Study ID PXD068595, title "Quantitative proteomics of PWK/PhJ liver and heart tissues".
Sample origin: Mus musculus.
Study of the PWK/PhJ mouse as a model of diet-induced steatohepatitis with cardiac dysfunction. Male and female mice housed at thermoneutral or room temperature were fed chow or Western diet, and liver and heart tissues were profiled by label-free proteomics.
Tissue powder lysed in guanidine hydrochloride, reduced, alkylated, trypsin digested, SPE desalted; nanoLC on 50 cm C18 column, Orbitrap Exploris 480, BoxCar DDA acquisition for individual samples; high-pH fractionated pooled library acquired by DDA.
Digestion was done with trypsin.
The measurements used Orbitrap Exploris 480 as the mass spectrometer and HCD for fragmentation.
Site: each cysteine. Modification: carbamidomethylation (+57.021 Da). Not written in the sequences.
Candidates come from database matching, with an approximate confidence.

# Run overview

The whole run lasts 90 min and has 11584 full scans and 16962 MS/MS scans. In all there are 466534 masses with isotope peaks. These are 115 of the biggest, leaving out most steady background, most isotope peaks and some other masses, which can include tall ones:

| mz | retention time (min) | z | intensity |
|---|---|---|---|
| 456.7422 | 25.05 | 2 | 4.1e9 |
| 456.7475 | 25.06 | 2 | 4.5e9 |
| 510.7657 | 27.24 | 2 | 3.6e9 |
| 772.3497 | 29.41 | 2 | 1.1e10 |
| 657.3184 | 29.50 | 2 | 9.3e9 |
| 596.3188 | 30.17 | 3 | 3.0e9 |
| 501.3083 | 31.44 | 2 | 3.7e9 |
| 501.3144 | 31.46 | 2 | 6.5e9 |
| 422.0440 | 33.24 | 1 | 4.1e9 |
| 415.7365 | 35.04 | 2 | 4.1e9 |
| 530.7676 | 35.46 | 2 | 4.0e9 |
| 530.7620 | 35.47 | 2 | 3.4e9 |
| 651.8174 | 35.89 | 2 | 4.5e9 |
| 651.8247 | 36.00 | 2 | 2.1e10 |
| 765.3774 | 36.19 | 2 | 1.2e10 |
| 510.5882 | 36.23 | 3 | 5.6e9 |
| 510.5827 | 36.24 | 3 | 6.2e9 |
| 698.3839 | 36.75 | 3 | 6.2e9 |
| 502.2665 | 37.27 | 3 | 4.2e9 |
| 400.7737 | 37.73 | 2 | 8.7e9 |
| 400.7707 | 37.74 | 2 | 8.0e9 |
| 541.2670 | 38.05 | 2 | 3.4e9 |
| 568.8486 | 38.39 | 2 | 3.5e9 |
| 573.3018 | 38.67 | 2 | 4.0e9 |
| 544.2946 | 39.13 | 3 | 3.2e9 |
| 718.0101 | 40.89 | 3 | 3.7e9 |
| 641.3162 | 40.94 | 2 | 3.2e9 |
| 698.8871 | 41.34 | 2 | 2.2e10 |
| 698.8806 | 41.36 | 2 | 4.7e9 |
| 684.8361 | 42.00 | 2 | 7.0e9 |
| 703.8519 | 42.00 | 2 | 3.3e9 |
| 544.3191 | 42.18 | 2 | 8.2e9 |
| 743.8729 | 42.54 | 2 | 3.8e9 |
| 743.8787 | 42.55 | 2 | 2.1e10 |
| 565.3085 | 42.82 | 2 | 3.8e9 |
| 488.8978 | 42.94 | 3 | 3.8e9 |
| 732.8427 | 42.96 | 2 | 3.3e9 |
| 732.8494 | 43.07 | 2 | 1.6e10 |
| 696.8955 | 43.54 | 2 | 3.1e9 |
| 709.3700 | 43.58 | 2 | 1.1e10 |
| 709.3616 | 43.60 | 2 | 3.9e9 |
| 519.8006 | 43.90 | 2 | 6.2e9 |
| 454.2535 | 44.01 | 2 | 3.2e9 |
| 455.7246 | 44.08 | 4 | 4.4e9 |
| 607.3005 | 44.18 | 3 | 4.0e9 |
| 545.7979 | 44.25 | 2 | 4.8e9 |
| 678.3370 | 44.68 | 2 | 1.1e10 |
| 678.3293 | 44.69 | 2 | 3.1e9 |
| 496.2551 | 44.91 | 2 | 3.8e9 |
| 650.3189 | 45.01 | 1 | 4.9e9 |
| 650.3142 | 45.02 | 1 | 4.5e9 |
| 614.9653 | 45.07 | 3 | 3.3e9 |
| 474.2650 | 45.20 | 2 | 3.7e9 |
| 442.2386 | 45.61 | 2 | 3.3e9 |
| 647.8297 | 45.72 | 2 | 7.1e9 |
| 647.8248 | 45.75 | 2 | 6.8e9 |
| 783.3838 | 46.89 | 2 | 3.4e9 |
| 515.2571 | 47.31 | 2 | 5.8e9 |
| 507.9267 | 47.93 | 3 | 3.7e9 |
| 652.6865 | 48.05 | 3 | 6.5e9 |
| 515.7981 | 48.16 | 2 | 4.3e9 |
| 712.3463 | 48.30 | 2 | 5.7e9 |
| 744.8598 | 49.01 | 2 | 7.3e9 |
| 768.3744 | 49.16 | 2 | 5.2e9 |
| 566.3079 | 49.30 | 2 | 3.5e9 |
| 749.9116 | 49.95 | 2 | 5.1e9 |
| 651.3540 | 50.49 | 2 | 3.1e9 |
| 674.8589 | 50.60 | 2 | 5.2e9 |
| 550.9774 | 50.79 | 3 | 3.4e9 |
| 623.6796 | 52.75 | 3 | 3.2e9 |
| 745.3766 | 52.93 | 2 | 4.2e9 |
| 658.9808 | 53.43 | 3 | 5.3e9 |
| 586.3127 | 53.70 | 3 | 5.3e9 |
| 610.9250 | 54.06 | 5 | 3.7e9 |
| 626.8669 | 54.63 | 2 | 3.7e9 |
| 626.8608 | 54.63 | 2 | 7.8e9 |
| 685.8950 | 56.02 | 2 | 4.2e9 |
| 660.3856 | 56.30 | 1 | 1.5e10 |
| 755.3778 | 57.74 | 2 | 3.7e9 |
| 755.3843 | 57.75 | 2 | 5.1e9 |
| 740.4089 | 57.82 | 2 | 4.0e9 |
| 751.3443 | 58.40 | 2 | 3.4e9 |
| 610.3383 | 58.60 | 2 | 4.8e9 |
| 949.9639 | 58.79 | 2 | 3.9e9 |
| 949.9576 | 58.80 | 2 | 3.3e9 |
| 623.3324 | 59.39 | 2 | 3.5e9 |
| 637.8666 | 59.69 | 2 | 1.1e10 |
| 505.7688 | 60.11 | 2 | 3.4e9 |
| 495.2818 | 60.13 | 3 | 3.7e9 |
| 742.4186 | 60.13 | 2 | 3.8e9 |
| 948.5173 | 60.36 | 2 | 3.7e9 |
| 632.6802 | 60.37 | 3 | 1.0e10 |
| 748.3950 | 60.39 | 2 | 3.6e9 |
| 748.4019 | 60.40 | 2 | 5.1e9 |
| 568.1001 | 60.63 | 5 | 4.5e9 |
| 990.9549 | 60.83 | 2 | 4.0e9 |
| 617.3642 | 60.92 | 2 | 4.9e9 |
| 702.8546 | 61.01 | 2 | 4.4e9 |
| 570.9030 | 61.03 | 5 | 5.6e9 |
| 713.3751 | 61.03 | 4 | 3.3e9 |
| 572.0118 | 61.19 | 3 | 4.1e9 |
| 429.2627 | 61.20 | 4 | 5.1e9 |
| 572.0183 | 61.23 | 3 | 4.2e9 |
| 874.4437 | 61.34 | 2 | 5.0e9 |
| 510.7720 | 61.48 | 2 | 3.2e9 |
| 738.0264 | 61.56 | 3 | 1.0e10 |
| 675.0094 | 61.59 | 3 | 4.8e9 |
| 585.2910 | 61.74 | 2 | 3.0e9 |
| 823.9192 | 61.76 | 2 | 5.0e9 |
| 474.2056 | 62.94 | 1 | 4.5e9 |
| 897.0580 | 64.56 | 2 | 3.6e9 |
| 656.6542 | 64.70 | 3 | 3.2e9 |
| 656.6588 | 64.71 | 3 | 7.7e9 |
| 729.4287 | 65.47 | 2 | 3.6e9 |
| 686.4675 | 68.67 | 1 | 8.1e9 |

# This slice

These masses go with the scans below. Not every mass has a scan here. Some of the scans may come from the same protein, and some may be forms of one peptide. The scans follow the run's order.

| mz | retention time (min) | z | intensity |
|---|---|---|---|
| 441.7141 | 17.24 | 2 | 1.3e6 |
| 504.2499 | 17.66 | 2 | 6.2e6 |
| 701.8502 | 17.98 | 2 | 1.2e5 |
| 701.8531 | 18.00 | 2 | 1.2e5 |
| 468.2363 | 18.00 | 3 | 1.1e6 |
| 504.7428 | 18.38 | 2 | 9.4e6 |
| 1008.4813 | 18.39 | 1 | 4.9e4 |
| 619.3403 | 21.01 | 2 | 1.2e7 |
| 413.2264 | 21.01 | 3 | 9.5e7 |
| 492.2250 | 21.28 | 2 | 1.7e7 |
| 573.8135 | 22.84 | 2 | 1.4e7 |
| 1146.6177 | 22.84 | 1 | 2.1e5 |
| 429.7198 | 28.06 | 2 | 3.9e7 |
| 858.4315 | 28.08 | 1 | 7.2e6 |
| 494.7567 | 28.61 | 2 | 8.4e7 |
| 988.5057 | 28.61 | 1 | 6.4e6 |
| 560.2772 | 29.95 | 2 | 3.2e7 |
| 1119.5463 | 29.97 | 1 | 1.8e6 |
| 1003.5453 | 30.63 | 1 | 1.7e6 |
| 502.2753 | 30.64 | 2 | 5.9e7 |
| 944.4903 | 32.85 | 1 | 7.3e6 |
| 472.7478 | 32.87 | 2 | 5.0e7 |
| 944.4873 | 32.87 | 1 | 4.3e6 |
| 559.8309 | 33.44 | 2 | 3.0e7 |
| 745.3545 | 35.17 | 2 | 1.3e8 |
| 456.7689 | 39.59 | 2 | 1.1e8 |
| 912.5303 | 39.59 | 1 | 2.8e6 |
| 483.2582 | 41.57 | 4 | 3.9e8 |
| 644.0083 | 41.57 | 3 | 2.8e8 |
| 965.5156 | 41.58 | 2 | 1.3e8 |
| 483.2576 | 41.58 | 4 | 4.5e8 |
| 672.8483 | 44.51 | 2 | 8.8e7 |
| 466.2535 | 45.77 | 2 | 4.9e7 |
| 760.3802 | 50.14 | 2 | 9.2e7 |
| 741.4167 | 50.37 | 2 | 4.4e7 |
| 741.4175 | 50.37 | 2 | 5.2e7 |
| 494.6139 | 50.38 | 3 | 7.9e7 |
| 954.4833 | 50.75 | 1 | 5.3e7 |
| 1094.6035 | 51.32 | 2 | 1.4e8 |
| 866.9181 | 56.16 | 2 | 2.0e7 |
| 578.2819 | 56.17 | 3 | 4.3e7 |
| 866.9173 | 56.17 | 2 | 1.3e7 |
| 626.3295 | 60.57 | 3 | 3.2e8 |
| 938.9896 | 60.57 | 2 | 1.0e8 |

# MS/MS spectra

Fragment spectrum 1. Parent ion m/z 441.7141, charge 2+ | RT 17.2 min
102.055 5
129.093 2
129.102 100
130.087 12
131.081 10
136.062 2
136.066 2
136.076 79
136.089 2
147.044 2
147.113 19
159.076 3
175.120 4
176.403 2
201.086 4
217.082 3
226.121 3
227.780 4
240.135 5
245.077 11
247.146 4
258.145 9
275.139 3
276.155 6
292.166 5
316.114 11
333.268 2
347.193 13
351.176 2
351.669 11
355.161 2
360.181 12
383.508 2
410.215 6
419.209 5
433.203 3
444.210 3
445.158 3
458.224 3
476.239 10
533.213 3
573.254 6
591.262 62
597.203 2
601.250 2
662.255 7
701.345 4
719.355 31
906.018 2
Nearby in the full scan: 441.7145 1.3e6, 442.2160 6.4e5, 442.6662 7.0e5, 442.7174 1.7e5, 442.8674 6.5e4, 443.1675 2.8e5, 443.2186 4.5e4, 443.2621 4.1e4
Fragment assignments: 147.113 is y(1) +K, 276.155 is y(2) +E, 347.193 is y(3) +A, 476.239 is y(4) +E, 591.262 is y(5) +D, 719.355 is y(6) +K, 360.181 is y(6)^2, 292.166 is b(2) +YK, 129.102 is y(1)-18, 130.087 is y(1)-17, 258.145 is y(2)-18, 458.224 is y(4)-18, 573.254 is y(5)-18, 701.345 is y(6)-18, 351.176 is y(6)-18^2, 351.669 is y(6)-17^2, 275.139 is b(2)-17, 433.203 is precursor-17^2, 201.086 is int(EA), 217.082 is int(DE-28), 245.077 is int(DE), 316.114 is int(DEA), 444.210 is int(KDEA), 445.158 is int(DEAE), 102.055 is E immonium, 136.076 is Y immonium
Possible peptides:
1. YKDEAEK (confidence 98%)

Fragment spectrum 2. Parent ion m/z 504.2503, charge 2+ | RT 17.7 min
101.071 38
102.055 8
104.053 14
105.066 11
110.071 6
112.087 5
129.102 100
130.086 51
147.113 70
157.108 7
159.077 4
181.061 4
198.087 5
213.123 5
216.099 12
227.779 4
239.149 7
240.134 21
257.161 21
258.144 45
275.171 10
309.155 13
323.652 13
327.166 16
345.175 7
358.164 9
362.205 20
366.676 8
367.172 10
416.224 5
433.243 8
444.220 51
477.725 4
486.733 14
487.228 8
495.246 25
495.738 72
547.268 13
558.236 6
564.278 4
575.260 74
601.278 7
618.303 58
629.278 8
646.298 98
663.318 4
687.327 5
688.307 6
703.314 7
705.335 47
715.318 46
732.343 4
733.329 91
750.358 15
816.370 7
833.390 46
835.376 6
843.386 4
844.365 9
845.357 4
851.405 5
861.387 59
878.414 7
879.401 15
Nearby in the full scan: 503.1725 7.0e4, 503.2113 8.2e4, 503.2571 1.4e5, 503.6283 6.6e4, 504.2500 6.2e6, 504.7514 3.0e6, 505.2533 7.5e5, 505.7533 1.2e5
Fragment assignments: 147.113 is y(1) +K, 275.171 is y(2) +Q, 362.205 is y(3) +S, 433.243 is y(4) +A, 564.278 is y(5) +M, 444.220 is b(4), 575.260 is b(5) +M, 646.298 is b(6) +A, 323.652 is b(6)^2, 733.329 is b(7) +S, 367.172 is b(7)^2, 861.387 is b(8) +Q, 129.102 is y(1)-18, 130.086 is y(1)-17, 257.161 is y(2)-18, 258.144 is y(2)-17, 345.175 is y(3)-17, 833.390 is y(8)-18, 558.236 is b(5)-17, 715.318 is b(7)-18, 358.164 is b(7)-18^2, 843.386 is b(8)-18, 844.365 is b(8)-17, 416.224 is a(4), 547.268 is a(5), 618.303 is a(6), 705.335 is a(7), 495.246 is precursor-18^2, 495.738 is precursor-17^2, 159.077 is int(AS), 198.087 is int(SQ-18), 216.099 is int(SQ), 101.071 is Q immonium, 102.055 is E immonium, 104.053 is M immonium, 112.087 is R-17 immonium
Possible peptides:
1. RASEMASQK (confidence 99%)

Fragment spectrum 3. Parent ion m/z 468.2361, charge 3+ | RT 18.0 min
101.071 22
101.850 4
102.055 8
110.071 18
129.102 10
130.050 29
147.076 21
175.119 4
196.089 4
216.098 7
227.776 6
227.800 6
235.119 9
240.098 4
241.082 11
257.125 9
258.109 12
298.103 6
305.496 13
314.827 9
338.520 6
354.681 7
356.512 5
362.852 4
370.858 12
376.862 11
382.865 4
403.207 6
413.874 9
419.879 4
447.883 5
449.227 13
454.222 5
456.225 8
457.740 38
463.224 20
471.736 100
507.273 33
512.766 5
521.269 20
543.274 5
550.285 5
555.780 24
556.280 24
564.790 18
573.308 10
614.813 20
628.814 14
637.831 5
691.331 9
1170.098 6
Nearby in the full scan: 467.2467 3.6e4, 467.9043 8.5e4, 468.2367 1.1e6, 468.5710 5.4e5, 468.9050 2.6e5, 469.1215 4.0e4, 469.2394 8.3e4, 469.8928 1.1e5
Fragment assignments: 147.076 is y(1) +Q, 354.681 is b(5)^2, 403.207 is b(6)^2 +P, 471.736 is b(7)^2 +H, 521.269 is b(8)^2 +V, 564.790 is b(9)^2 +S, 628.814 is b(10)^2 +Q, 130.050 is y(1)-17, 257.125 is y(2)-18, 258.109 is y(2)-17, 691.331 is b(5)-17, 463.224 is b(7)-17^2, 555.780 is b(9)-18^2, 102.055 is a(1), 216.098 is int(SQ), 235.119 is int(PH), 101.071 is Q immonium, 110.071 is H immonium, 556.280 is b(9)-18^2 iso1
Possible peptides:
1. ERRHEPHVSQQ (confidence 98%)

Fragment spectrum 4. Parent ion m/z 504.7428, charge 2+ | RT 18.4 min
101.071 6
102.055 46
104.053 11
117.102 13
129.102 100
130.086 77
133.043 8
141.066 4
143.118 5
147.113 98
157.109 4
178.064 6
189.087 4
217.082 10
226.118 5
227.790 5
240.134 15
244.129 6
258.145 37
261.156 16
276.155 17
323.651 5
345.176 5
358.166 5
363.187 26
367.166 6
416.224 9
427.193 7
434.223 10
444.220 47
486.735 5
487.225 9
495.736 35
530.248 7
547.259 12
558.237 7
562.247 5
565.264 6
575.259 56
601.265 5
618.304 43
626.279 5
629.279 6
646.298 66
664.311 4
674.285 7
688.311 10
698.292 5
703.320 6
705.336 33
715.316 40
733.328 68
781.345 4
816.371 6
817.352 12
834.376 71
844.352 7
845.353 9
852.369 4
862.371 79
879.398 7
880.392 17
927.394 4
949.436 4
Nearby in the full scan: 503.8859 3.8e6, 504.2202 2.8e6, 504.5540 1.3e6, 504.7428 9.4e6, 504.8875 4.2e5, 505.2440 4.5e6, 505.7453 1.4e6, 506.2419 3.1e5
Fragment assignments: 147.113 is y(1) +K, 276.155 is y(2) +E, 363.187 is y(3) +S, 434.223 is y(4) +A, 565.264 is y(5) +M, 781.345 is y(7) +SE, 852.369 is y(8) +A, 444.220 is b(4), 575.259 is b(5) +M, 646.298 is b(6) +A, 323.651 is b(6)^2, 733.328 is b(7) +S, 367.166 is b(7)^2, 862.371 is b(8) +E, 129.102 is y(1)-18, 130.086 is y(1)-17, 258.145 is y(2)-18, 345.176 is y(3)-18, 547.259 is y(5)-18, 834.376 is y(8)-18, 427.193 is b(4)-17, 558.237 is b(5)-17, 629.279 is b(6)-17, 715.316 is b(7)-18, 358.166 is b(7)-18^2, 844.352 is b(8)-18, 845.353 is b(8)-17, 416.224 is a(4), 618.304 is a(6), 705.336 is a(7), 495.736 is precursor-18^2, 189.087 is int(SE-28), 217.082 is int(SE), 102.055 is E immonium, 104.053 is M immonium
Possible peptides:
1. RASEMASEK (confidence 99%)

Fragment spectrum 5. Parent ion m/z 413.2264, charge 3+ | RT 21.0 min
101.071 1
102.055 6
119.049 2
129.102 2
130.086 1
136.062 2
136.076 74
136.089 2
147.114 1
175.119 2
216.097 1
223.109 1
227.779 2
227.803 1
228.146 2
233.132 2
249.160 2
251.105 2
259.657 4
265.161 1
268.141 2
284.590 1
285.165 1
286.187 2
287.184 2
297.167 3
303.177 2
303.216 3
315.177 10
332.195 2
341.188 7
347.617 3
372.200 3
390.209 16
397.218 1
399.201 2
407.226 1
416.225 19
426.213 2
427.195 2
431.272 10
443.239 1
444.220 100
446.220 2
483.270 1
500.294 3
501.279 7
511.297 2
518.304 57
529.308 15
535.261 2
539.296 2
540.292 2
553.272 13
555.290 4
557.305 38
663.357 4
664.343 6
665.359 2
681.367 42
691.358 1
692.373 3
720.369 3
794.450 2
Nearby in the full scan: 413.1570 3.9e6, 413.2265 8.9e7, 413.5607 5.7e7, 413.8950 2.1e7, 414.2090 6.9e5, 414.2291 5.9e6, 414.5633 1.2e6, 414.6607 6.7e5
Fragment assignments: 147.114 is y(1) +K, 303.216 is y(2) +R, 431.272 is y(3) +Q, 518.304 is y(4) +S, 259.657 is y(4)^2, 681.367 is y(5) +Y, 341.188 is y(5)^2, 794.450 is y(6) +I, 228.146 is b(2) +RA, 315.177 is b(3) +S, 444.220 is b(4) +E, 557.305 is b(5) +I, 720.369 is b(6) +Y, 129.102 is y(1)-18, 130.086 is y(1)-17, 286.187 is y(2)-17, 500.294 is y(4)-18, 501.279 is y(4)-17, 663.357 is y(5)-18, 664.343 is y(5)-17, 297.167 is b(3)-18, 426.213 is b(4)-18, 427.195 is b(4)-17, 539.296 is b(5)-18, 287.184 is a(3), 416.225 is a(4), 529.308 is a(5), 692.373 is a(6), 407.226 is precursor-18^3, 216.097 is int(SQ), 223.109 is int(YS-28), 251.105 is int(YS), 285.165 is int(QR), 372.200 is int(SQR), 535.261 is int(YSQR), 101.071 is Q immonium, 102.055 is E immonium, 136.076 is Y immonium
Possible peptides:
1. RASEIYSQRK (confidence 99%)

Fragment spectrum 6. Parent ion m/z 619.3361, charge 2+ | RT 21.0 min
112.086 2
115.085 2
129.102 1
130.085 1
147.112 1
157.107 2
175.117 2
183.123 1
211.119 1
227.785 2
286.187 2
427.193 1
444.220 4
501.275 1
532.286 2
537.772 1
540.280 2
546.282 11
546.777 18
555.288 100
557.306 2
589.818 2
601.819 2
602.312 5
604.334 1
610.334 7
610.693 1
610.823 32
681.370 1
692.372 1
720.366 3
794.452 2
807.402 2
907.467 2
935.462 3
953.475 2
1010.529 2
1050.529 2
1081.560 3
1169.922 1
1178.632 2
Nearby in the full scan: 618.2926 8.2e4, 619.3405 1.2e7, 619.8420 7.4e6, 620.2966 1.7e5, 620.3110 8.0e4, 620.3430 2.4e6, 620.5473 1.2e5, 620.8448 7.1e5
Same neutral mass as scan 5, in a different charge state and at about the same time. Recurring here: scan 5's b(4), b(5), b(6), y(1), y(5) and y(6).
Fragment assignments: 147.112 is y(1) +K, 681.370 is y(5), 794.452 is y(6) +I, 1010.529 is y(8) +SE, 1081.560 is y(9) +A, 444.220 is b(4), 557.306 is b(5) +I, 720.366 is b(6) +Y, 807.402 is b(7) +S, 935.462 is b(8) +Q, 546.282 is b(9)^2 +R, 129.102 is y(1)-18, 130.085 is y(1)-17, 286.187 is y(2)-17, 501.275 is y(4)-17, 532.286 is y(9)-18^2, 211.119 is b(2)-17, 427.193 is b(4)-17, 540.280 is b(5)-17, 537.772 is b(9)-17^2, 692.372 is a(6), 907.467 is a(8), 610.334 is precursor-18^2, 610.823 is precursor-17^2, 112.086 is R-17 immonium
Possible peptides:
1. RASEIYSQRK (confidence 99%)

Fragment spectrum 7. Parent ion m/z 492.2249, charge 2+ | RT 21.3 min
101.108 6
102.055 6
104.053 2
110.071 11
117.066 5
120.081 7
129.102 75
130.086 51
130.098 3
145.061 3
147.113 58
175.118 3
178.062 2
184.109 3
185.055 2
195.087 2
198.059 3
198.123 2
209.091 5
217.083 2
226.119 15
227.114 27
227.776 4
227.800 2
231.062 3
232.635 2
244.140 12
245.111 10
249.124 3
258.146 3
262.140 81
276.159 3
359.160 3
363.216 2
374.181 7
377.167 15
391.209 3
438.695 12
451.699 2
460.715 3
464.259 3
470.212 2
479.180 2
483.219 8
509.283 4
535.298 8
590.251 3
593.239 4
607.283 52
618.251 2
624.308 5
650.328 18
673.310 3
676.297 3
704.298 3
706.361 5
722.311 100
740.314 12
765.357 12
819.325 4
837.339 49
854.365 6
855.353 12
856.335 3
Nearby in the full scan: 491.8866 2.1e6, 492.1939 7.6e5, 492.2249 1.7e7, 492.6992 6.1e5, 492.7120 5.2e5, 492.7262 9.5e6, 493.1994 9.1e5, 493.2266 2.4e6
Fragment assignments: 147.113 is y(1) +K, 262.140 is y(2) +D, 377.167 is y(3) +D, 593.239 is y(5) +TD, 740.314 is y(6) +F, 244.140 is b(2) +SR, 391.209 is b(3) +F, 607.283 is b(5) +TD, 722.311 is b(6) +D, 837.339 is b(7) +D, 129.102 is y(1)-18, 130.086 is y(1)-17, 245.111 is y(2)-17, 359.160 is y(3)-18, 227.114 is b(2)-17, 374.181 is b(3)-17, 704.298 is b(6)-18, 819.325 is b(7)-18, 363.216 is a(3), 483.219 is precursor-18^2, 217.083 is int(TD), 231.062 is int(DD), 249.124 is int(FT), 479.180 is int(FTDD), 101.108 is K immonium, 120.081 is F immonium
Possible peptides:
1. SRFTDDDK (confidence 99%)

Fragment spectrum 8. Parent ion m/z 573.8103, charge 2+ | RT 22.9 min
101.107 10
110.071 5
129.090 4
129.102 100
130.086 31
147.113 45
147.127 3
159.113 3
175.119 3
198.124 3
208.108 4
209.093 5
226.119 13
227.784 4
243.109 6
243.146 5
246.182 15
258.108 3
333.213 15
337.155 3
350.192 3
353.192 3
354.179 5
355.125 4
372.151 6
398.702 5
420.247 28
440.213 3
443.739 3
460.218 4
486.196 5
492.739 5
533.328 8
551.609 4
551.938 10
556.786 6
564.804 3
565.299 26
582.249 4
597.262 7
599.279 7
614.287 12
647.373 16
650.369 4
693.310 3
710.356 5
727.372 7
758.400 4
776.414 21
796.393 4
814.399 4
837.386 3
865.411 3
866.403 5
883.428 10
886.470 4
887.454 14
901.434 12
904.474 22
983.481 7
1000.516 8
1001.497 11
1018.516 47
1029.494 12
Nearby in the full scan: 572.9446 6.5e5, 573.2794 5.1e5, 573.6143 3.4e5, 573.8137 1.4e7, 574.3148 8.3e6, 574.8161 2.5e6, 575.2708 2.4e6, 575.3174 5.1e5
Fragment assignments: 147.113 is y(1) +K, 246.182 is y(2) +V, 333.213 is y(3) +S, 420.247 is y(4) +S, 533.328 is y(5) +I, 647.373 is y(6) +N, 776.414 is y(7) +E, 904.474 is y(8) +Q, 1018.516 is y(9) +N, 243.146 is b(2) +KN, 614.287 is b(5) +QEN, 727.372 is b(6) +I, 814.399 is b(7) +S, 901.434 is b(8) +S, 1000.516 is b(9) +V, 129.102 is y(1)-18, 130.086 is y(1)-17, 758.400 is y(7)-18, 886.470 is y(8)-18, 887.454 is y(8)-17, 443.739 is y(8)-18^2, 1001.497 is y(9)-17, 226.119 is b(2)-17, 353.192 is b(3)-18, 354.179 is b(3)-17, 597.262 is b(5)-17, 796.393 is b(7)-18, 398.702 is b(7)-18^2, 883.428 is b(8)-18, 983.481 is b(9)-17, 101.107 is a(1), 564.804 is precursor-18^2, 565.299 is precursor-17^2, 243.109 is int(NQ), 258.108 is int(QE), 372.151 is int(NQE), 486.196 is int(NQEN)
Possible peptides:
1. KNQENISSVK (confidence 99%)

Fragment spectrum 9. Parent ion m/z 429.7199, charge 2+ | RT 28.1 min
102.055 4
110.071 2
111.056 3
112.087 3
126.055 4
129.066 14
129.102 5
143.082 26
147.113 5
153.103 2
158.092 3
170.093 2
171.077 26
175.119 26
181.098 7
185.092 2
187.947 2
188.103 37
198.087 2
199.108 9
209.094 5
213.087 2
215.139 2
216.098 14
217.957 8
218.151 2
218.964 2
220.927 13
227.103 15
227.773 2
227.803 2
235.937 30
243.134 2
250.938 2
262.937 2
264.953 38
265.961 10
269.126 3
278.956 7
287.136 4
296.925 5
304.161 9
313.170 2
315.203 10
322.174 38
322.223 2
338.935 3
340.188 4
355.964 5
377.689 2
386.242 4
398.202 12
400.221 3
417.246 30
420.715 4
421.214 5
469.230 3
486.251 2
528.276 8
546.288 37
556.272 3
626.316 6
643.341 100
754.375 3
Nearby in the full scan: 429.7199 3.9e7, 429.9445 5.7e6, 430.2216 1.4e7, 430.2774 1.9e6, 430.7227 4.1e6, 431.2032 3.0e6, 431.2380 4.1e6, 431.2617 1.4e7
Fragment assignments: 175.119 is y(1) +R, 304.161 is y(2) +E, 417.246 is y(3) +I, 546.288 is y(4) +E, 643.341 is y(5) +P, 322.174 is y(5)^2, 216.098 is b(2) +NT, 158.092 is y(1)-17, 287.136 is y(2)-17, 400.221 is y(3)-17, 528.276 is y(4)-18, 626.316 is y(5)-17, 313.170 is y(5)-18^2, 198.087 is b(2)-18, 188.103 is a(2), 420.715 is precursor-18^2, 181.098 is int(TP-18), 199.108 is int(TP), 209.094 is int(PE-18), 215.139 is int(EI-28), 227.103 is int(PE), 243.134 is int(EI), 340.188 is int(PEI), 469.230 is int(PEIE), 102.055 is E immonium, 112.087 is R-17 immonium
Possible peptides:
1. NTPEIER (confidence 99%)

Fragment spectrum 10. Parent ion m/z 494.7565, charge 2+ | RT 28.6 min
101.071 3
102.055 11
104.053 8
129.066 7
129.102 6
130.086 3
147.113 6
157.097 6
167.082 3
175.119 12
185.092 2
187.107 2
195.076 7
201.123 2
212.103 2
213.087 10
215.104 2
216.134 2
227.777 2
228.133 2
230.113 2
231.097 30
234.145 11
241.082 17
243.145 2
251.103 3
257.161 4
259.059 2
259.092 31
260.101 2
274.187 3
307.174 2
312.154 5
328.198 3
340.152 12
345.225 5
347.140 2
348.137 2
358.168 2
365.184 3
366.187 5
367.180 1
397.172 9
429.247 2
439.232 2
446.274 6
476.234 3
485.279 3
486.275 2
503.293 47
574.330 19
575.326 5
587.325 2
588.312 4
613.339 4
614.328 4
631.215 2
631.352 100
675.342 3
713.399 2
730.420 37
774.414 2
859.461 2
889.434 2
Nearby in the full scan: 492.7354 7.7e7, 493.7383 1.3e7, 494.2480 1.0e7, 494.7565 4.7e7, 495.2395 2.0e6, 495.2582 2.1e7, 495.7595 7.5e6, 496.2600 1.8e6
Fragment assignments: 175.119 is y(1) +R, 274.187 is y(2) +V, 345.225 is y(3) +A, 446.274 is y(4) +T, 503.293 is y(5) +G, 574.330 is y(6) +A, 631.352 is y(7) +G, 730.420 is y(8) +V, 859.461 is y(9) +E, 259.092 is b(2) +EE, 257.161 is y(2)-17, 328.198 is y(3)-17, 429.247 is y(4)-17, 485.279 is y(5)-18, 243.145 is y(5)-18^2, 613.339 is y(7)-18, 614.328 is y(7)-17, 307.174 is y(7)-18^2, 713.399 is y(8)-17, 241.082 is b(2)-18, 340.152 is b(3)-18, 397.172 is b(4)-18, 102.055 is a(1), 231.097 is a(2), 101.071 is int(GA-28), 129.066 is int(GA), 129.102 is int(VG-28), 157.097 is int(VG), 212.103 is int(AGT-18), 228.133 is int(VGA), 230.113 is int(AGT)
Possible peptides:
1. EEVGAGTAVR (confidence 99%)
Probable second peptide in the scan: VDVSPTSQR [z=2] - 215.104 is b(2), 588.312 is y(5), 675.342 is y(6), 774.414 is y(7), 889.434 is y(8)

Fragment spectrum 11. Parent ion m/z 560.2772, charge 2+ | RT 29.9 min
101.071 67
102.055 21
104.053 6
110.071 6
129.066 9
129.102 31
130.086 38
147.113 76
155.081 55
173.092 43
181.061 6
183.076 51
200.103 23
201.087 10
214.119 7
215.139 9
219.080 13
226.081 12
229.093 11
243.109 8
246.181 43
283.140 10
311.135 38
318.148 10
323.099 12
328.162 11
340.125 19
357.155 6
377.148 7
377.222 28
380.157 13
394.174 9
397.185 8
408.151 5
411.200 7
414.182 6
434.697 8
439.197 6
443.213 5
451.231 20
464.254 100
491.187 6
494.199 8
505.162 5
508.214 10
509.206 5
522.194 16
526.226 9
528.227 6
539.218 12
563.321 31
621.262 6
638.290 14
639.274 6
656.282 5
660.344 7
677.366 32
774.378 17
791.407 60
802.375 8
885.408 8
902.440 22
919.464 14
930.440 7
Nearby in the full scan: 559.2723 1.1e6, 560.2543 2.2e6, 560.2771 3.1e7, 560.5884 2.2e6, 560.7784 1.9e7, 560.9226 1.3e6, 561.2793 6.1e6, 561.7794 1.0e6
Fragment assignments: 147.113 is y(1) +K, 246.181 is y(2) +V, 377.222 is y(3) +M, 464.254 is y(4) +S, 563.321 is y(5) +V, 677.366 is y(6) +N, 791.407 is y(7) +N, 919.464 is y(8) +Q, 201.087 is b(2) +EA, 129.102 is y(1)-18, 130.086 is y(1)-17, 660.344 is y(6)-17, 774.378 is y(7)-17, 902.440 is y(8)-17, 451.231 is y(8)-18^2, 183.076 is b(2)-18, 311.135 is b(3)-18, 539.218 is b(5)-18, 638.290 is b(6)-18, 639.274 is b(6)-17, 102.055 is a(1), 173.092 is a(2), 200.103 is int(AQ), 214.119 is int(NV), 219.080 is int(SM), 229.093 is int(NN), 243.109 is int(QN), 318.148 is int(VSM), 328.162 is int(NNV), 357.155 is int(QNN), 101.071 is Q immonium, 104.053 is M immonium
Possible peptides:
1. EAQNNVSMVK (confidence 99%)

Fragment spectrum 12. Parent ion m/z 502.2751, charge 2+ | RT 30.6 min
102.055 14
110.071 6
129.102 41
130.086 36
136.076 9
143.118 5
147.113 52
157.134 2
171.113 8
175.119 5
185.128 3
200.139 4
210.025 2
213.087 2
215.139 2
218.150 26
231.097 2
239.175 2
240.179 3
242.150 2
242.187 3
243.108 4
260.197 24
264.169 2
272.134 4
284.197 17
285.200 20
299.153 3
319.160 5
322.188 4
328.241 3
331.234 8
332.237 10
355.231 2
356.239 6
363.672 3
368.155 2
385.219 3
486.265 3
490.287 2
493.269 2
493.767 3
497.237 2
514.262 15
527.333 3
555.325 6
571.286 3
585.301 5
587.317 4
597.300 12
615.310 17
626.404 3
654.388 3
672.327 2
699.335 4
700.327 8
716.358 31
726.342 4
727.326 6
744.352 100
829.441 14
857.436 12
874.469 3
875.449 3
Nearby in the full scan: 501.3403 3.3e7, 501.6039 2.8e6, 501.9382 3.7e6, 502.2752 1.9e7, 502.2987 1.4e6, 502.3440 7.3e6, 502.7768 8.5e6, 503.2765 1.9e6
Fragment assignments: 147.113 is y(1) +K, 260.197 is y(2) +I, 490.287 is y(4) +TE, 272.134 is b(2) +RD, 385.219 is b(3) +L, 514.262 is b(4) +E, 615.310 is b(5) +T, 744.352 is b(6) +E, 857.436 is b(7) +I, 129.102 is y(1)-18, 130.086 is y(1)-17, 242.187 is y(2)-18, 497.237 is b(4)-17, 597.300 is b(5)-18, 299.153 is b(5)-18^2, 726.342 is b(6)-18, 727.326 is b(6)-17, 363.672 is b(6)-18^2, 486.265 is a(4), 587.317 is a(5), 716.358 is a(6), 829.441 is a(7), 493.269 is precursor-18^2, 213.087 is int(ET-18), 231.097 is int(ET), 102.055 is E immonium
Possible peptides:
1. RDLETEIK (confidence 99%)

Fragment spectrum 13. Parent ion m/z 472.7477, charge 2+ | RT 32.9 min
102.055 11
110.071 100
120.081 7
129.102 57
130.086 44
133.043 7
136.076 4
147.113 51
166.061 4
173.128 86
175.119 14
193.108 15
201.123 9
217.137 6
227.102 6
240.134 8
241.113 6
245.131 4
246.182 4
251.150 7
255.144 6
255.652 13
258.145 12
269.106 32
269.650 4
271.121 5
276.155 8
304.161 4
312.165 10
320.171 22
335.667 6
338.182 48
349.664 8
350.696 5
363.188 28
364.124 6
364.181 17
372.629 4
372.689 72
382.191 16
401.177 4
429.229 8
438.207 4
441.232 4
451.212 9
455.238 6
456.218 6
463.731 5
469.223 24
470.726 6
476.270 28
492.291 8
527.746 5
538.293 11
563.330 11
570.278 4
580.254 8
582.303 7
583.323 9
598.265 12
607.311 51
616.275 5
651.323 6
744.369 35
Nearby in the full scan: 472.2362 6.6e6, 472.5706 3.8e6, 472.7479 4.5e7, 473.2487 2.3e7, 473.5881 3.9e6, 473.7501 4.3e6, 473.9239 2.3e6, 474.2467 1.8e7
Fragment assignments: 147.113 is y(1) +K, 276.155 is y(2) +E, 363.188 is y(3) +S, 476.270 is y(4) +L, 607.311 is y(5) +M, 304.161 is y(5)^2, 744.369 is y(6) +H, 372.689 is y(6)^2, 429.229 is y(7)^2 +L, 201.123 is b(2) +SL, 338.182 is b(3) +H, 469.223 is b(4) +M, 582.303 is b(5) +L, 129.102 is y(1)-18, 130.086 is y(1)-17, 258.145 is y(2)-18, 320.171 is b(3)-18, 451.212 is b(4)-18, 651.323 is b(6)-18, 173.128 is a(2), 217.137 is int(ML-28), 241.113 is int(HM-28), 245.131 is int(ML), 251.150 is int(LH), 269.106 is int(HM), 382.191 is int(LHM), 102.055 is E immonium, 110.071 is H immonium
Possible peptides:
1. SLHMLSEK (confidence 99%)

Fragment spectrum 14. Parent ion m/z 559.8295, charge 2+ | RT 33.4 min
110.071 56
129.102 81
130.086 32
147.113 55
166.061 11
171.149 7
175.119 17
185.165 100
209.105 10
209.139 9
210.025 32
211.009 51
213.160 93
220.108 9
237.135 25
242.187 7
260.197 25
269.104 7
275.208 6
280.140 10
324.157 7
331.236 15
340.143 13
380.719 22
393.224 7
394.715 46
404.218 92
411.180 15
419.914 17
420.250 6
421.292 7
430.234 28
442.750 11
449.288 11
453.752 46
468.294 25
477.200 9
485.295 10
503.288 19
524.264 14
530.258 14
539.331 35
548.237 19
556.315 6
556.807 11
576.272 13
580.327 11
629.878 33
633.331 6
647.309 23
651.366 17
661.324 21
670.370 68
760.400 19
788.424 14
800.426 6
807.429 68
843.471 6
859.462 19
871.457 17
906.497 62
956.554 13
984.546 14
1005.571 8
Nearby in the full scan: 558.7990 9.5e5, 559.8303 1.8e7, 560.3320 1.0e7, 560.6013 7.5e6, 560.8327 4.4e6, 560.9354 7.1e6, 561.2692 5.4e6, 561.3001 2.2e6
Fragment assignments: 147.113 is y(1) +K, 260.197 is y(2) +L, 331.236 is y(3) +A, 468.294 is y(4) +H, 539.331 is y(5) +A, 670.370 is y(6) +M, 807.429 is y(7) +H, 404.218 is y(7)^2, 906.497 is y(8) +V, 453.752 is y(8)^2, 1005.571 is y(9) +V, 503.288 is y(9)^2, 213.160 is b(2) +IV, 449.288 is b(4) +VH, 580.327 is b(5) +M, 651.366 is b(6) +A, 788.424 is b(7) +H, 394.715 is b(7)^2, 859.462 is b(8) +A, 430.234 is b(8)^2, 129.102 is y(1)-18, 130.086 is y(1)-17, 242.187 is y(2)-18, 185.165 is a(2), 421.292 is a(4), 209.105 is int(AH), 209.139 is int(VH-28), 237.135 is int(VH), 280.140 is int(AHA), 340.143 is int(HMA), 393.224 is int(AHAL), 411.180 is int(MAHA), 477.200 is int(HMAH), 110.071 is H immonium
Possible peptides:
1. IVVHMAHALK (confidence 99%)

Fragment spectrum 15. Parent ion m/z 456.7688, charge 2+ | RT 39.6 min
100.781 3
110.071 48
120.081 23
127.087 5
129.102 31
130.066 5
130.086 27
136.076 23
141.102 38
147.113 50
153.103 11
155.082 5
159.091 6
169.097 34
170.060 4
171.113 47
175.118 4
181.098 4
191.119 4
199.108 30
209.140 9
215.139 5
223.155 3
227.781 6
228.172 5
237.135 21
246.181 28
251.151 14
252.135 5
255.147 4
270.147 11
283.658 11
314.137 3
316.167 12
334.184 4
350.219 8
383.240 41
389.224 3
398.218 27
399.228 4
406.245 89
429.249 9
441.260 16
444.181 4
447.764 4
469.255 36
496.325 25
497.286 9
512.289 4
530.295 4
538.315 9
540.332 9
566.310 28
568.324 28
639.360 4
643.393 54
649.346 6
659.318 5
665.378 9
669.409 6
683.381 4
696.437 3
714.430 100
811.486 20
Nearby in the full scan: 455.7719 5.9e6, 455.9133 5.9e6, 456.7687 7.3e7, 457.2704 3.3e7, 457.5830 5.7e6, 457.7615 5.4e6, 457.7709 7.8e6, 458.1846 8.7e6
Fragment assignments: 147.113 is y(1) +K, 246.181 is y(2) +V, 383.240 is y(3) +H, 496.325 is y(4) +L, 643.393 is y(5) +F, 714.430 is y(6) +A, 811.486 is y(7) +P, 406.245 is y(7)^2, 199.108 is b(2) +TP, 270.147 is b(3) +A, 530.295 is b(5) +FL, 334.184 is b(6)^2 +H, 129.102 is y(1)-18, 130.086 is y(1)-17, 228.172 is y(2)-18, 181.098 is b(2)-18, 252.135 is b(3)-18, 512.289 is b(5)-18, 649.346 is b(6)-18, 171.113 is a(2), 447.764 is precursor-18^2, 141.102 is int(PA-28), 169.097 is int(PA), 209.140 is int(HV-28), 223.155 is int(LH-28), 237.135 is int(HV), 251.151 is int(LH), 316.167 is int(PAF), 350.219 is int(LHV), 398.218 is int(FLH), 429.249 is int(PAFL), 469.255 is int(AFLH), 497.286 is int(FLHV), 566.310 is int(PAFLH), 665.378 is int(PAFLHV), 110.071 is H immonium, 120.081 is F immonium
Possible peptides:
1. TPAFLHVK (confidence 99%)

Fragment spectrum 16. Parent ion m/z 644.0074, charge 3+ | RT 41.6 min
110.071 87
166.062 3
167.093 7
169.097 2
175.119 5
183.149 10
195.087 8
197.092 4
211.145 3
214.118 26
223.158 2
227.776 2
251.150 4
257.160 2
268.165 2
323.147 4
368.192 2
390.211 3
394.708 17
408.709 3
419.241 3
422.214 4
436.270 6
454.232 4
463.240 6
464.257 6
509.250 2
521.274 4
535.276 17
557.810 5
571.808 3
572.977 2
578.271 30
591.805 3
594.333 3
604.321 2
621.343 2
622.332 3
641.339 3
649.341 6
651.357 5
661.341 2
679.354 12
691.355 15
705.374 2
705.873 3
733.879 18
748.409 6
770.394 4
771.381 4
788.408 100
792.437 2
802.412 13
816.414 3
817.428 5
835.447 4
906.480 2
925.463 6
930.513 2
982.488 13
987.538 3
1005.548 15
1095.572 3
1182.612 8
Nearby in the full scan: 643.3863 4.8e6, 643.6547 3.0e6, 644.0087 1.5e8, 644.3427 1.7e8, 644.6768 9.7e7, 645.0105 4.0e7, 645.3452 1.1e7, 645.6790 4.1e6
Fragment assignments: 175.119 is y(1) +R, 390.211 is y(4) +SGA, 578.271 is y(6) +GM, 691.355 is y(7) +I, 788.408 is y(8) +P, 394.708 is y(8)^2, 925.463 is y(9) +H, 463.240 is y(9)^2, 982.488 is y(10) +G, 1095.572 is y(11) +L, 1182.612 is y(12) +S, 591.805 is y(12)^2, 641.339 is y(13)^2 +V, 733.879 is y(16)^2 +GGA, 802.412 is y(17)^2 +H, 535.276 is y(17)^3, 214.118 is b(2) +VN, 464.257 is b(4) +IH, 649.341 is b(7) +GGA, 748.409 is b(8) +V, 835.447 is b(9) +S, 1005.548 is b(11) +LG, 571.808 is b(12)^2 +H, 770.394 is y(8)-18, 771.381 is y(8)-17, 454.232 is y(9)-18^2, 197.092 is b(2)-17, 817.428 is b(9)-18, 930.513 is b(10)-18, 987.538 is b(11)-18, 436.270 is a(4), 621.343 is a(7), 167.093 is int(HG-28), 183.149 is int(PI-28), 195.087 is int(HG), 211.145 is int(PI), 251.150 is int(IH), 268.165 is int(PIG), 323.147 is int(HGGA), 422.214 is int(NIHG), 110.071 is H immonium
Possible peptides:
1. VNIHGGAVSLGHPIGMSGAR (confidence 99%)

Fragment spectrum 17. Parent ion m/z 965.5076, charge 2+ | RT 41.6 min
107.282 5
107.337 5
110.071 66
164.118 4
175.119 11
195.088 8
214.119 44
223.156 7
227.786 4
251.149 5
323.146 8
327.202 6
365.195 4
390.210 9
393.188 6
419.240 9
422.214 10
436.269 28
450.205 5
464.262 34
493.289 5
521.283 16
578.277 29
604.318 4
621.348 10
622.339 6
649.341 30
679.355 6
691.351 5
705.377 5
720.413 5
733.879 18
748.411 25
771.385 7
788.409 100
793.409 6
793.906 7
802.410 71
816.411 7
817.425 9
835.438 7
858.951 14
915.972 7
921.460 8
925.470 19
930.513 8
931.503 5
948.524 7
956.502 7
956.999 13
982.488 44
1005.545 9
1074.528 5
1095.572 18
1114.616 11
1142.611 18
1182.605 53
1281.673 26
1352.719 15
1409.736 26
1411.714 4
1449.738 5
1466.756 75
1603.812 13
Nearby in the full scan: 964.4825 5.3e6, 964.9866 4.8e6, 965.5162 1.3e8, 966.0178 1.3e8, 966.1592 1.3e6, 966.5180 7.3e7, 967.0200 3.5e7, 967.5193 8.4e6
The same neutral mass as scan 16, at another charge and at about the same time. The peaks in common include scan 16's y(7), y(8), y(9), y(10), y(11), y(12), y(16)^2 and y(17)^2.
Fragment assignments: 175.119 is y(1) +R, 390.210 is y(4) +SGA, 578.277 is y(6) +GM, 691.351 is y(7) +I, 788.409 is y(8) +P, 925.470 is y(9) +H, 982.488 is y(10) +G, 1095.572 is y(11) +L, 1182.605 is y(12) +S, 1281.673 is y(13) +V, 1409.736 is y(15) +GA, 1466.756 is y(16) +G, 733.879 is y(16)^2, 1603.812 is y(17) +H, 802.410 is y(17)^2, 858.951 is y(18)^2 +I, 915.972 is y(19)^2 +N, 214.119 is b(2) +VN, 327.202 is b(3) +I, 464.262 is b(4) +H, 521.283 is b(5) +G, 649.341 is b(7) +GA, 748.411 is b(8) +V, 835.438 is b(9) +S, 948.524 is b(10) +L, 1005.545 is b(11) +G, 1142.611 is b(12) +H, 771.385 is y(8)-17, 1449.738 is y(16)-17, 793.409 is y(17)-18^2, 817.425 is b(9)-18, 930.513 is b(10)-18, 931.503 is b(10)-17, 436.269 is a(4), 493.289 is a(5), 621.348 is a(7), 720.413 is a(8), 1114.616 is a(12), 956.502 is precursor-18^2, 956.999 is precursor-17^2, 195.088 is int(HG), 223.156 is int(IH-28), 251.149 is int(IH), 323.146 is int(HGGA), 365.195 is int(NIH), 422.214 is int(NIHG), 110.071 is H immonium, 793.906 is y(17)-18^2 iso1
Possible peptides:
1. VNIHGGAVSLGHPIGMSGAR (confidence 99%)

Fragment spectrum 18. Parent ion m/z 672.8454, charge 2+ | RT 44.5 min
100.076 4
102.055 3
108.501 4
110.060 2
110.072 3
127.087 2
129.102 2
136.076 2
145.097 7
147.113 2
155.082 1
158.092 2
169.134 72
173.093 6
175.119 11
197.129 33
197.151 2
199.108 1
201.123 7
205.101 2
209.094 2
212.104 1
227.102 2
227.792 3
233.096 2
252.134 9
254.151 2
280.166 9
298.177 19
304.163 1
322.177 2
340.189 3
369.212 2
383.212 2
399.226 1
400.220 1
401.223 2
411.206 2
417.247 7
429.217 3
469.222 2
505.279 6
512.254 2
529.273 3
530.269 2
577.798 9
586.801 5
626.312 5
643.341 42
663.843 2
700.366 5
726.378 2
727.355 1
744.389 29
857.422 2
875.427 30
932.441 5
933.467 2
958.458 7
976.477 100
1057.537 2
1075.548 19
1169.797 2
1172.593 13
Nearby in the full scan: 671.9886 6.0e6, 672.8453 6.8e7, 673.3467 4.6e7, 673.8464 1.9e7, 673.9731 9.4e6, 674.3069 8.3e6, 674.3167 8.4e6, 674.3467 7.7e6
Fragment assignments: 175.119 is y(1) +R, 304.163 is y(2) +E, 417.247 is y(3) +I, 643.341 is y(5) +PE, 744.389 is y(6) +T, 875.427 is y(7) +M, 976.477 is y(8) +T, 1075.548 is y(9) +V, 1172.593 is y(10) +P, 586.801 is y(10)^2, 173.093 is b(2) +AT, 369.212 is b(4) +PV, 158.092 is y(1)-17, 400.220 is y(3)-17, 626.312 is y(5)-17, 726.378 is y(6)-18, 727.355 is y(6)-17, 857.422 is y(7)-18, 429.217 is y(7)-18^2, 958.458 is y(8)-18, 1057.537 is y(9)-18, 529.273 is y(9)-18^2, 577.798 is y(10)-18^2, 155.082 is b(2)-18, 252.134 is b(3)-18, 145.097 is a(2), 663.843 is precursor-18^2, 169.134 is int(PV-28), 197.129 is int(PV), 199.108 is int(TP), 201.123 is int(VT), 205.101 is int(TM-28), 227.102 is int(PE), 233.096 is int(TM), 280.166 is int(TPV-18), 298.177 is int(TPV), 322.177 is int(PEI-18), 340.189 is int(PEI), 399.226 is int(TPVT), 530.269 is int(PVTMT), 102.055 is E immonium
Possible peptides:
1. ATPVTMTPEIER (confidence 99%)

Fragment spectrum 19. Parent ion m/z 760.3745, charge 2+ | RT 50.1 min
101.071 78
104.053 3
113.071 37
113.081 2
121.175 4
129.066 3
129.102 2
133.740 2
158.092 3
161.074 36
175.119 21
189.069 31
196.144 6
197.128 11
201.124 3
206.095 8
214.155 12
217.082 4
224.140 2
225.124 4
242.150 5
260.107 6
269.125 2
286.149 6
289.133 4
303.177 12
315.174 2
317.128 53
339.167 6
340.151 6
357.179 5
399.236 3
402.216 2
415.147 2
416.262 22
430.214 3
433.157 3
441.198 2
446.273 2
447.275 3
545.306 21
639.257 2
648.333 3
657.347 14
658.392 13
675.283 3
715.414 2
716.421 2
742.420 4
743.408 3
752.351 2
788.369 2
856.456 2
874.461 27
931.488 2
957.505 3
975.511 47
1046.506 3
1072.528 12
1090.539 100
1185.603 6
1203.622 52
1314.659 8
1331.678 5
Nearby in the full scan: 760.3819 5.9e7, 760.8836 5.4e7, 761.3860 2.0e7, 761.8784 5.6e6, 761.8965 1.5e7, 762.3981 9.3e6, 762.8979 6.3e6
Fragment assignments: 175.119 is y(1) +R, 303.177 is y(2) +Q, 416.262 is y(3) +I, 545.306 is y(4) +E, 658.392 is y(5) +L, 874.461 is y(7) +DT, 975.511 is y(8) +T, 1090.539 is y(9) +D, 1203.622 is y(10) +I, 1331.678 is y(11) +Q, 189.069 is b(2) +GM, 317.128 is b(3) +Q, 430.214 is b(4) +I, 158.092 is y(1)-17, 286.149 is y(2)-17, 399.236 is y(3)-17, 856.456 is y(7)-18, 957.505 is y(8)-18, 1072.528 is y(9)-18, 1185.603 is y(10)-18, 1314.659 is y(11)-17, 161.074 is a(2), 289.133 is a(3), 402.216 is a(4), 214.155 is int(QI-28), 217.082 is int(DT), 242.150 is int(QI), 260.107 is int(MQ), 357.179 is int(QID), 433.157 is int(DTDT), 101.071 is Q immonium, 104.053 is M immonium
Possible peptides:
1. GMQIDTDTLEIQR (confidence 99%)

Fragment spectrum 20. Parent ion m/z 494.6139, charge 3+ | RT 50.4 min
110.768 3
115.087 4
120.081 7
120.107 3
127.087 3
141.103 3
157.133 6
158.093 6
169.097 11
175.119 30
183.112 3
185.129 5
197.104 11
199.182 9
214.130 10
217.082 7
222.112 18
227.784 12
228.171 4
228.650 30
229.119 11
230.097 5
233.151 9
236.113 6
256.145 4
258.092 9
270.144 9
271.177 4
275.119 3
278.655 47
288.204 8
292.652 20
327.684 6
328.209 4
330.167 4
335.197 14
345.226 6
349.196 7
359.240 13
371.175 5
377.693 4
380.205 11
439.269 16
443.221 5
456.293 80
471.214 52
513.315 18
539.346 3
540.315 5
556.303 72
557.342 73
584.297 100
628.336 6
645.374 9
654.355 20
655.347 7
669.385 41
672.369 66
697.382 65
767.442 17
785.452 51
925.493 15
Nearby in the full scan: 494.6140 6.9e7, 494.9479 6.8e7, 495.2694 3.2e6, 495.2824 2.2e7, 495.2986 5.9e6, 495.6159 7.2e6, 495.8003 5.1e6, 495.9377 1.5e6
Fragment assignments: 175.119 is y(1) +R, 288.204 is y(2) +L, 359.240 is y(3) +A, 456.293 is y(4) +P, 228.650 is y(4)^2, 557.342 is y(5) +T, 672.369 is y(6) +D, 785.452 is y(7) +L, 214.130 is b(2) +GR, 471.214 is b(4) +PC, 236.113 is b(4)^2, 584.297 is b(5) +L, 292.652 is b(5)^2, 697.382 is b(6) +I, 349.196 is b(6)^2, 925.493 is b(8) +LD, 654.355 is b(12)^2, 158.093 is y(1)-17, 271.177 is y(2)-17, 439.269 is y(4)-17, 540.315 is y(5)-17, 655.347 is y(6)-17, 327.684 is y(6)-18^2, 767.442 is y(7)-18, 197.104 is b(2)-17, 443.221 is a(4), 556.303 is a(5), 669.385 is a(6), 141.103 is int(PA-28), 157.133 is int(AL-28), 169.097 is int(PA), 185.129 is int(AL), 217.082 is int(DT), 229.119 is int(LD), 230.097 is int(PC-28), 258.092 is int(PC), 270.144 is int(TPA), 330.167 is int(LDT), 371.175 is int(PCL)
Possible peptides:
1. GRPCLILDTPALR (confidence 99%)

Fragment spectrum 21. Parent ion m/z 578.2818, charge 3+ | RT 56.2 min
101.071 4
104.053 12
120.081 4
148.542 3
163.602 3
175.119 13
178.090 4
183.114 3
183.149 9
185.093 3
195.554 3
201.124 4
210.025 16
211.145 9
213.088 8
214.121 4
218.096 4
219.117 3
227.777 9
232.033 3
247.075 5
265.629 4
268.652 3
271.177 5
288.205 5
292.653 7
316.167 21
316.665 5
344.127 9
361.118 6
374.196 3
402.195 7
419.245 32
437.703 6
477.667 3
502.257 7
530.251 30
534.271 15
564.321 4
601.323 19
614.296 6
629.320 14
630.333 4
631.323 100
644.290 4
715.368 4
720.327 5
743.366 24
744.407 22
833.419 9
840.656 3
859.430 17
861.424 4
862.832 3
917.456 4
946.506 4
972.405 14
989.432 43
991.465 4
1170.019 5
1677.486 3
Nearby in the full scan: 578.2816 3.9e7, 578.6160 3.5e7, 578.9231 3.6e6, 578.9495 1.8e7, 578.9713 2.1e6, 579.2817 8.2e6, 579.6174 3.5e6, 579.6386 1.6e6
Fragment assignments: 175.119 is y(1) +R, 288.205 is y(2) +L, 419.245 is y(3) +M, 534.271 is y(4) +D, 631.323 is y(5) +P, 316.167 is y(5)^2, 744.407 is y(6) +I, 859.430 is y(7) +D, 402.195 is b(4), 530.251 is b(5) +Q, 265.629 is b(5)^2, 629.320 is b(6) +V, 743.366 is b(7) +N, 437.703 is b(8)^2 +M, 989.432 is b(9) +D, 271.177 is y(2)-17, 614.296 is y(5)-17, 972.405 is b(9)-17, 374.196 is a(4), 502.257 is a(5), 601.323 is a(6), 715.368 is a(7), 183.149 is int(IP-28), 185.093 is int(PD-28), 211.145 is int(IP), 213.088 is int(PD), 214.121 is int(VN), 247.075 is int(MD), 344.127 is int(PDM), 361.118 is int(NMD), 101.071 is Q immonium, 104.053 is M immonium
Possible peptides:
1. GRGMQVNMDIPDMLR (confidence 99%)

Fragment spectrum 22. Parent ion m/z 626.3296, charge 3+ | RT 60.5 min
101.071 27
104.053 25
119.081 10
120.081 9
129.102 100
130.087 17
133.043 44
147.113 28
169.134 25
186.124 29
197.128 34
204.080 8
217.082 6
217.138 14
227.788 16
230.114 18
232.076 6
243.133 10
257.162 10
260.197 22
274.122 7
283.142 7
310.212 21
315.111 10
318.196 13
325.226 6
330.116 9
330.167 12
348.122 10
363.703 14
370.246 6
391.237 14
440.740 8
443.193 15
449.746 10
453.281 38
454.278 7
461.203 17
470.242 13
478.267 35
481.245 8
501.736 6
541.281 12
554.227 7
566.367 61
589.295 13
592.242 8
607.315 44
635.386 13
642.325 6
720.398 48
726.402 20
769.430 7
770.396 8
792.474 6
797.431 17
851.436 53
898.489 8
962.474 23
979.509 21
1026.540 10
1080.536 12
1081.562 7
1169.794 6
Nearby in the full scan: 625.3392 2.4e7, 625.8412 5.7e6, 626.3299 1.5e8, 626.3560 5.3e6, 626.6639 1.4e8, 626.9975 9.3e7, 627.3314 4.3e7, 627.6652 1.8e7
Fragment assignments: 147.113 is y(1) +K, 260.197 is y(2) +I, 391.237 is y(3) +M, 478.267 is y(4) +S, 607.315 is y(5) +E, 720.398 is y(6) +L, 851.436 is y(7) +M, 979.509 is y(8) +Q, 1080.536 is y(9) +T, 257.162 is b(3) +AGK, 453.281 is b(5) +PV, 566.367 is b(6) +I, 726.402 is b(7) +C, 363.703 is b(7)^2, 797.431 is b(8) +A, 898.489 is b(9) +T, 449.746 is b(9)^2, 1026.540 is b(10) +Q, 129.102 is y(1)-18, 130.087 is y(1)-17, 589.295 is y(5)-18, 962.474 is y(8)-17, 481.245 is y(8)-18^2, 120.081 is b(3)-18^2, 440.740 is b(9)-18^2, 101.071 is a(2), 169.134 is int(PV-28), 186.124 is int(GK), 197.128 is int(PV), 204.080 is int(CA-28), 217.082 is int(ES), 230.114 is int(TQ), 232.076 is int(CA), 243.133 is int(LE), 274.122 is int(IC), 310.212 is int(PVI), 325.226 is int(KPV), 330.167 is int(LES), 348.122 is int(ESM), 461.203 is int(MLES), 470.242 is int(PVIC), 541.281 is int(PVICA), 642.325 is int(PVICAT), 104.053 is M immonium, 133.043 is C(cam) immonium
Possible peptides:
1. AGKPVICATQMLESMIK (confidence 99%)

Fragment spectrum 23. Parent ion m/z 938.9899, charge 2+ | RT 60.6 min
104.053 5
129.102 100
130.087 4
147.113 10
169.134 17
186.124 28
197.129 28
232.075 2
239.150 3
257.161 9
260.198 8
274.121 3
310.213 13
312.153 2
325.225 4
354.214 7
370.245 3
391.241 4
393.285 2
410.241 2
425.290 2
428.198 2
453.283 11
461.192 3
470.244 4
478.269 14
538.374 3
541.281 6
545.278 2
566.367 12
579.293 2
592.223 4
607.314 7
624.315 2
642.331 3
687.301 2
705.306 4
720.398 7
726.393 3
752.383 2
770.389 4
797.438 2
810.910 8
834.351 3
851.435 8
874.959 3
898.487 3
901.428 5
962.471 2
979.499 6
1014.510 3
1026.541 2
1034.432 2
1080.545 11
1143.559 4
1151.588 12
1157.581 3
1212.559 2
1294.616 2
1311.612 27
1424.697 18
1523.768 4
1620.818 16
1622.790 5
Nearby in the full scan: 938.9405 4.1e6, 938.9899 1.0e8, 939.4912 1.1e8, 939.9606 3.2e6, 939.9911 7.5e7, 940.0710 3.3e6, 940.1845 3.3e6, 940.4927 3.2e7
The same neutral mass as scan 22, at another charge and at about the same time. Shared peaks include that scan's y(2), y(3), y(4), y(5), y(6), y(7), y(8) and y(9).
Fragment assignments: 147.113 is y(1) +K, 260.198 is y(2) +I, 391.241 is y(3) +M, 478.269 is y(4) +S, 607.314 is y(5) +E, 720.398 is y(6) +L, 851.435 is y(7) +M, 979.499 is y(8) +Q, 1080.545 is y(9) +T, 1151.588 is y(10) +A, 1311.612 is y(11) +C, 1424.697 is y(12) +I, 1523.768 is y(13) +V, 1620.818 is y(14) +P, 810.910 is y(14)^2, 874.959 is y(15)^2 +K, 257.161 is b(3) +AGK, 354.214 is b(4) +P, 453.283 is b(5) +V, 566.367 is b(6) +I, 726.393 is b(7) +C, 797.438 is b(8) +A, 898.487 is b(9) +T, 1026.541 is b(10) +Q, 1157.581 is b(11) +M, 579.293 is b(11)^2, 129.102 is y(1)-18, 130.087 is y(1)-17, 962.471 is y(8)-17, 239.150 is b(3)-18, 425.290 is a(5), 538.374 is a(6), 169.134 is int(PV-28), 186.124 is int(GK), 197.129 is int(PV), 232.075 is int(CA), 274.121 is int(IC), 310.213 is int(PVI), 325.225 is int(KPV), 470.244 is int(PVIC), 541.281 is int(PVICA), 642.331 is int(PVICAT), 104.053 is M immonium
Possible peptides:
1. AGKPVICATQMLESMIK (confidence 99%)

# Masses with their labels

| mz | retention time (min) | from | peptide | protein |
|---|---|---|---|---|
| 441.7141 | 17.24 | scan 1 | YKDEAEK | Nebl |
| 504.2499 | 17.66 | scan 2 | RASEMASQK | Nebl |
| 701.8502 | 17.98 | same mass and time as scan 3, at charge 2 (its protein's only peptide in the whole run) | ERRHEPHVSQQ | Uqcc6 (rests on one peptide) |
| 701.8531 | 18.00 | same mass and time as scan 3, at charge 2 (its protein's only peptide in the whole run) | ERRHEPHVSQQ | Uqcc6 (rests on one peptide) |
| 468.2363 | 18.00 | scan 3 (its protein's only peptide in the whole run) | ERRHEPHVSQQ | Uqcc6 (rests on one peptide) |
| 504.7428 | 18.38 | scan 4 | RASEMASEK | Nebl |
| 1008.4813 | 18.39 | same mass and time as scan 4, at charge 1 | RASEMASEK | Nebl |
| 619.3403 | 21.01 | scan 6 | RASEIYSQRK | Nebl |
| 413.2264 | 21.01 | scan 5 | RASEIYSQRK | Nebl |
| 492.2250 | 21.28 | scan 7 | SRFTDDDK | Arhgdia |
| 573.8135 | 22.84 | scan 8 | KNQENISSVK | Nebl |
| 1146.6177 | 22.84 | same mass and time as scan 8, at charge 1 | KNQENISSVK | Nebl |
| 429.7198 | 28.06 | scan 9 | NTPEIER | Nebl |
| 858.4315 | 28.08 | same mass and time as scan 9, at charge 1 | NTPEIER | Nebl |
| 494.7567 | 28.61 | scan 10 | EEVGAGTAVR | Nebl |
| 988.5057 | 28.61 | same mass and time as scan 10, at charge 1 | EEVGAGTAVR | Nebl |
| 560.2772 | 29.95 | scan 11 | EAQNNVSMVK | Nebl |
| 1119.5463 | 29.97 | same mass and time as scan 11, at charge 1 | EAQNNVSMVK | Nebl |
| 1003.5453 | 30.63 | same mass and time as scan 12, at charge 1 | RDLETEIK | Nebl |
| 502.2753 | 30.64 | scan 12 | RDLETEIK | Nebl |
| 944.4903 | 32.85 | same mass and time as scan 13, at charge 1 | SLHMLSEK | Nebl |
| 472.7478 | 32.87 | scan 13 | SLHMLSEK | Nebl |
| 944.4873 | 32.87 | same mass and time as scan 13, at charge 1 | SLHMLSEK | Nebl |
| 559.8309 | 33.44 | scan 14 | IVVHMAHALK | Acat1 |
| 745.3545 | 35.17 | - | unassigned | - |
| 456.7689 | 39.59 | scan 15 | TPAFLHVK | Nebl |
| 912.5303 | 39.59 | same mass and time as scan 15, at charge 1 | TPAFLHVK | Nebl |
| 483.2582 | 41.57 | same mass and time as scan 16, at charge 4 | VNIHGGAVSLGHPIGMSGAR | Acat1 |
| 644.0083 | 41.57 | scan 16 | VNIHGGAVSLGHPIGMSGAR | Acat1 |
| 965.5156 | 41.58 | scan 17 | VNIHGGAVSLGHPIGMSGAR | Acat1 |
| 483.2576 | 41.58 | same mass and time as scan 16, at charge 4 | VNIHGGAVSLGHPIGMSGAR | Acat1 |
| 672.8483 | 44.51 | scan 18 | ATPVTMTPEIER | Nebl |
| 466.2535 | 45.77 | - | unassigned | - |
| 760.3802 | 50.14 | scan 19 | GMQIDTDTLEIQR | Nebl |
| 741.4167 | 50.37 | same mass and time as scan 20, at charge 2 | GRPCLILDTPALR | Nebl |
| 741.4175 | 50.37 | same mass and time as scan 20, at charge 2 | GRPCLILDTPALR | Nebl |
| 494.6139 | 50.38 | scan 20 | GRPCLILDTPALR | Nebl |
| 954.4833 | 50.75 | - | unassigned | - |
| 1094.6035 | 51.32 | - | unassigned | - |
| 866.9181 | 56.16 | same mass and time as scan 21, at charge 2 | GRGMQVNMDIPDMLR | Nebl |
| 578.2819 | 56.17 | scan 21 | GRGMQVNMDIPDMLR | Nebl |
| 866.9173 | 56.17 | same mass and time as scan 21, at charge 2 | GRGMQVNMDIPDMLR | Nebl |
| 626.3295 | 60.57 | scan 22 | AGKPVICATQMLESMIK | Pkm |
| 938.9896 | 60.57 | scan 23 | AGKPVICATQMLESMIK | Pkm |

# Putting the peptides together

- Scans 1, 2, 4, 5, 6, 8, 9, 10, 11, 12, 13, 15, 18, 19, 20 and 21: 15 peptides of Nebulette (Nebl, B7ZCI2). These scans cover residues 394-401, 439-447, 461-473, 488-495, 513-521, 533-547, 550-566, 597-613, 664-675, 740-749, 759-771, 775-784 and 865-872 of its 1014 residues.
- Scans 14, 16 and 17: 2 peptides of Acetyl-CoA acetyltransferase, mitochondrial (Acat1, Q8QZT1). These scans cover residues 371-400 of its 424 residues.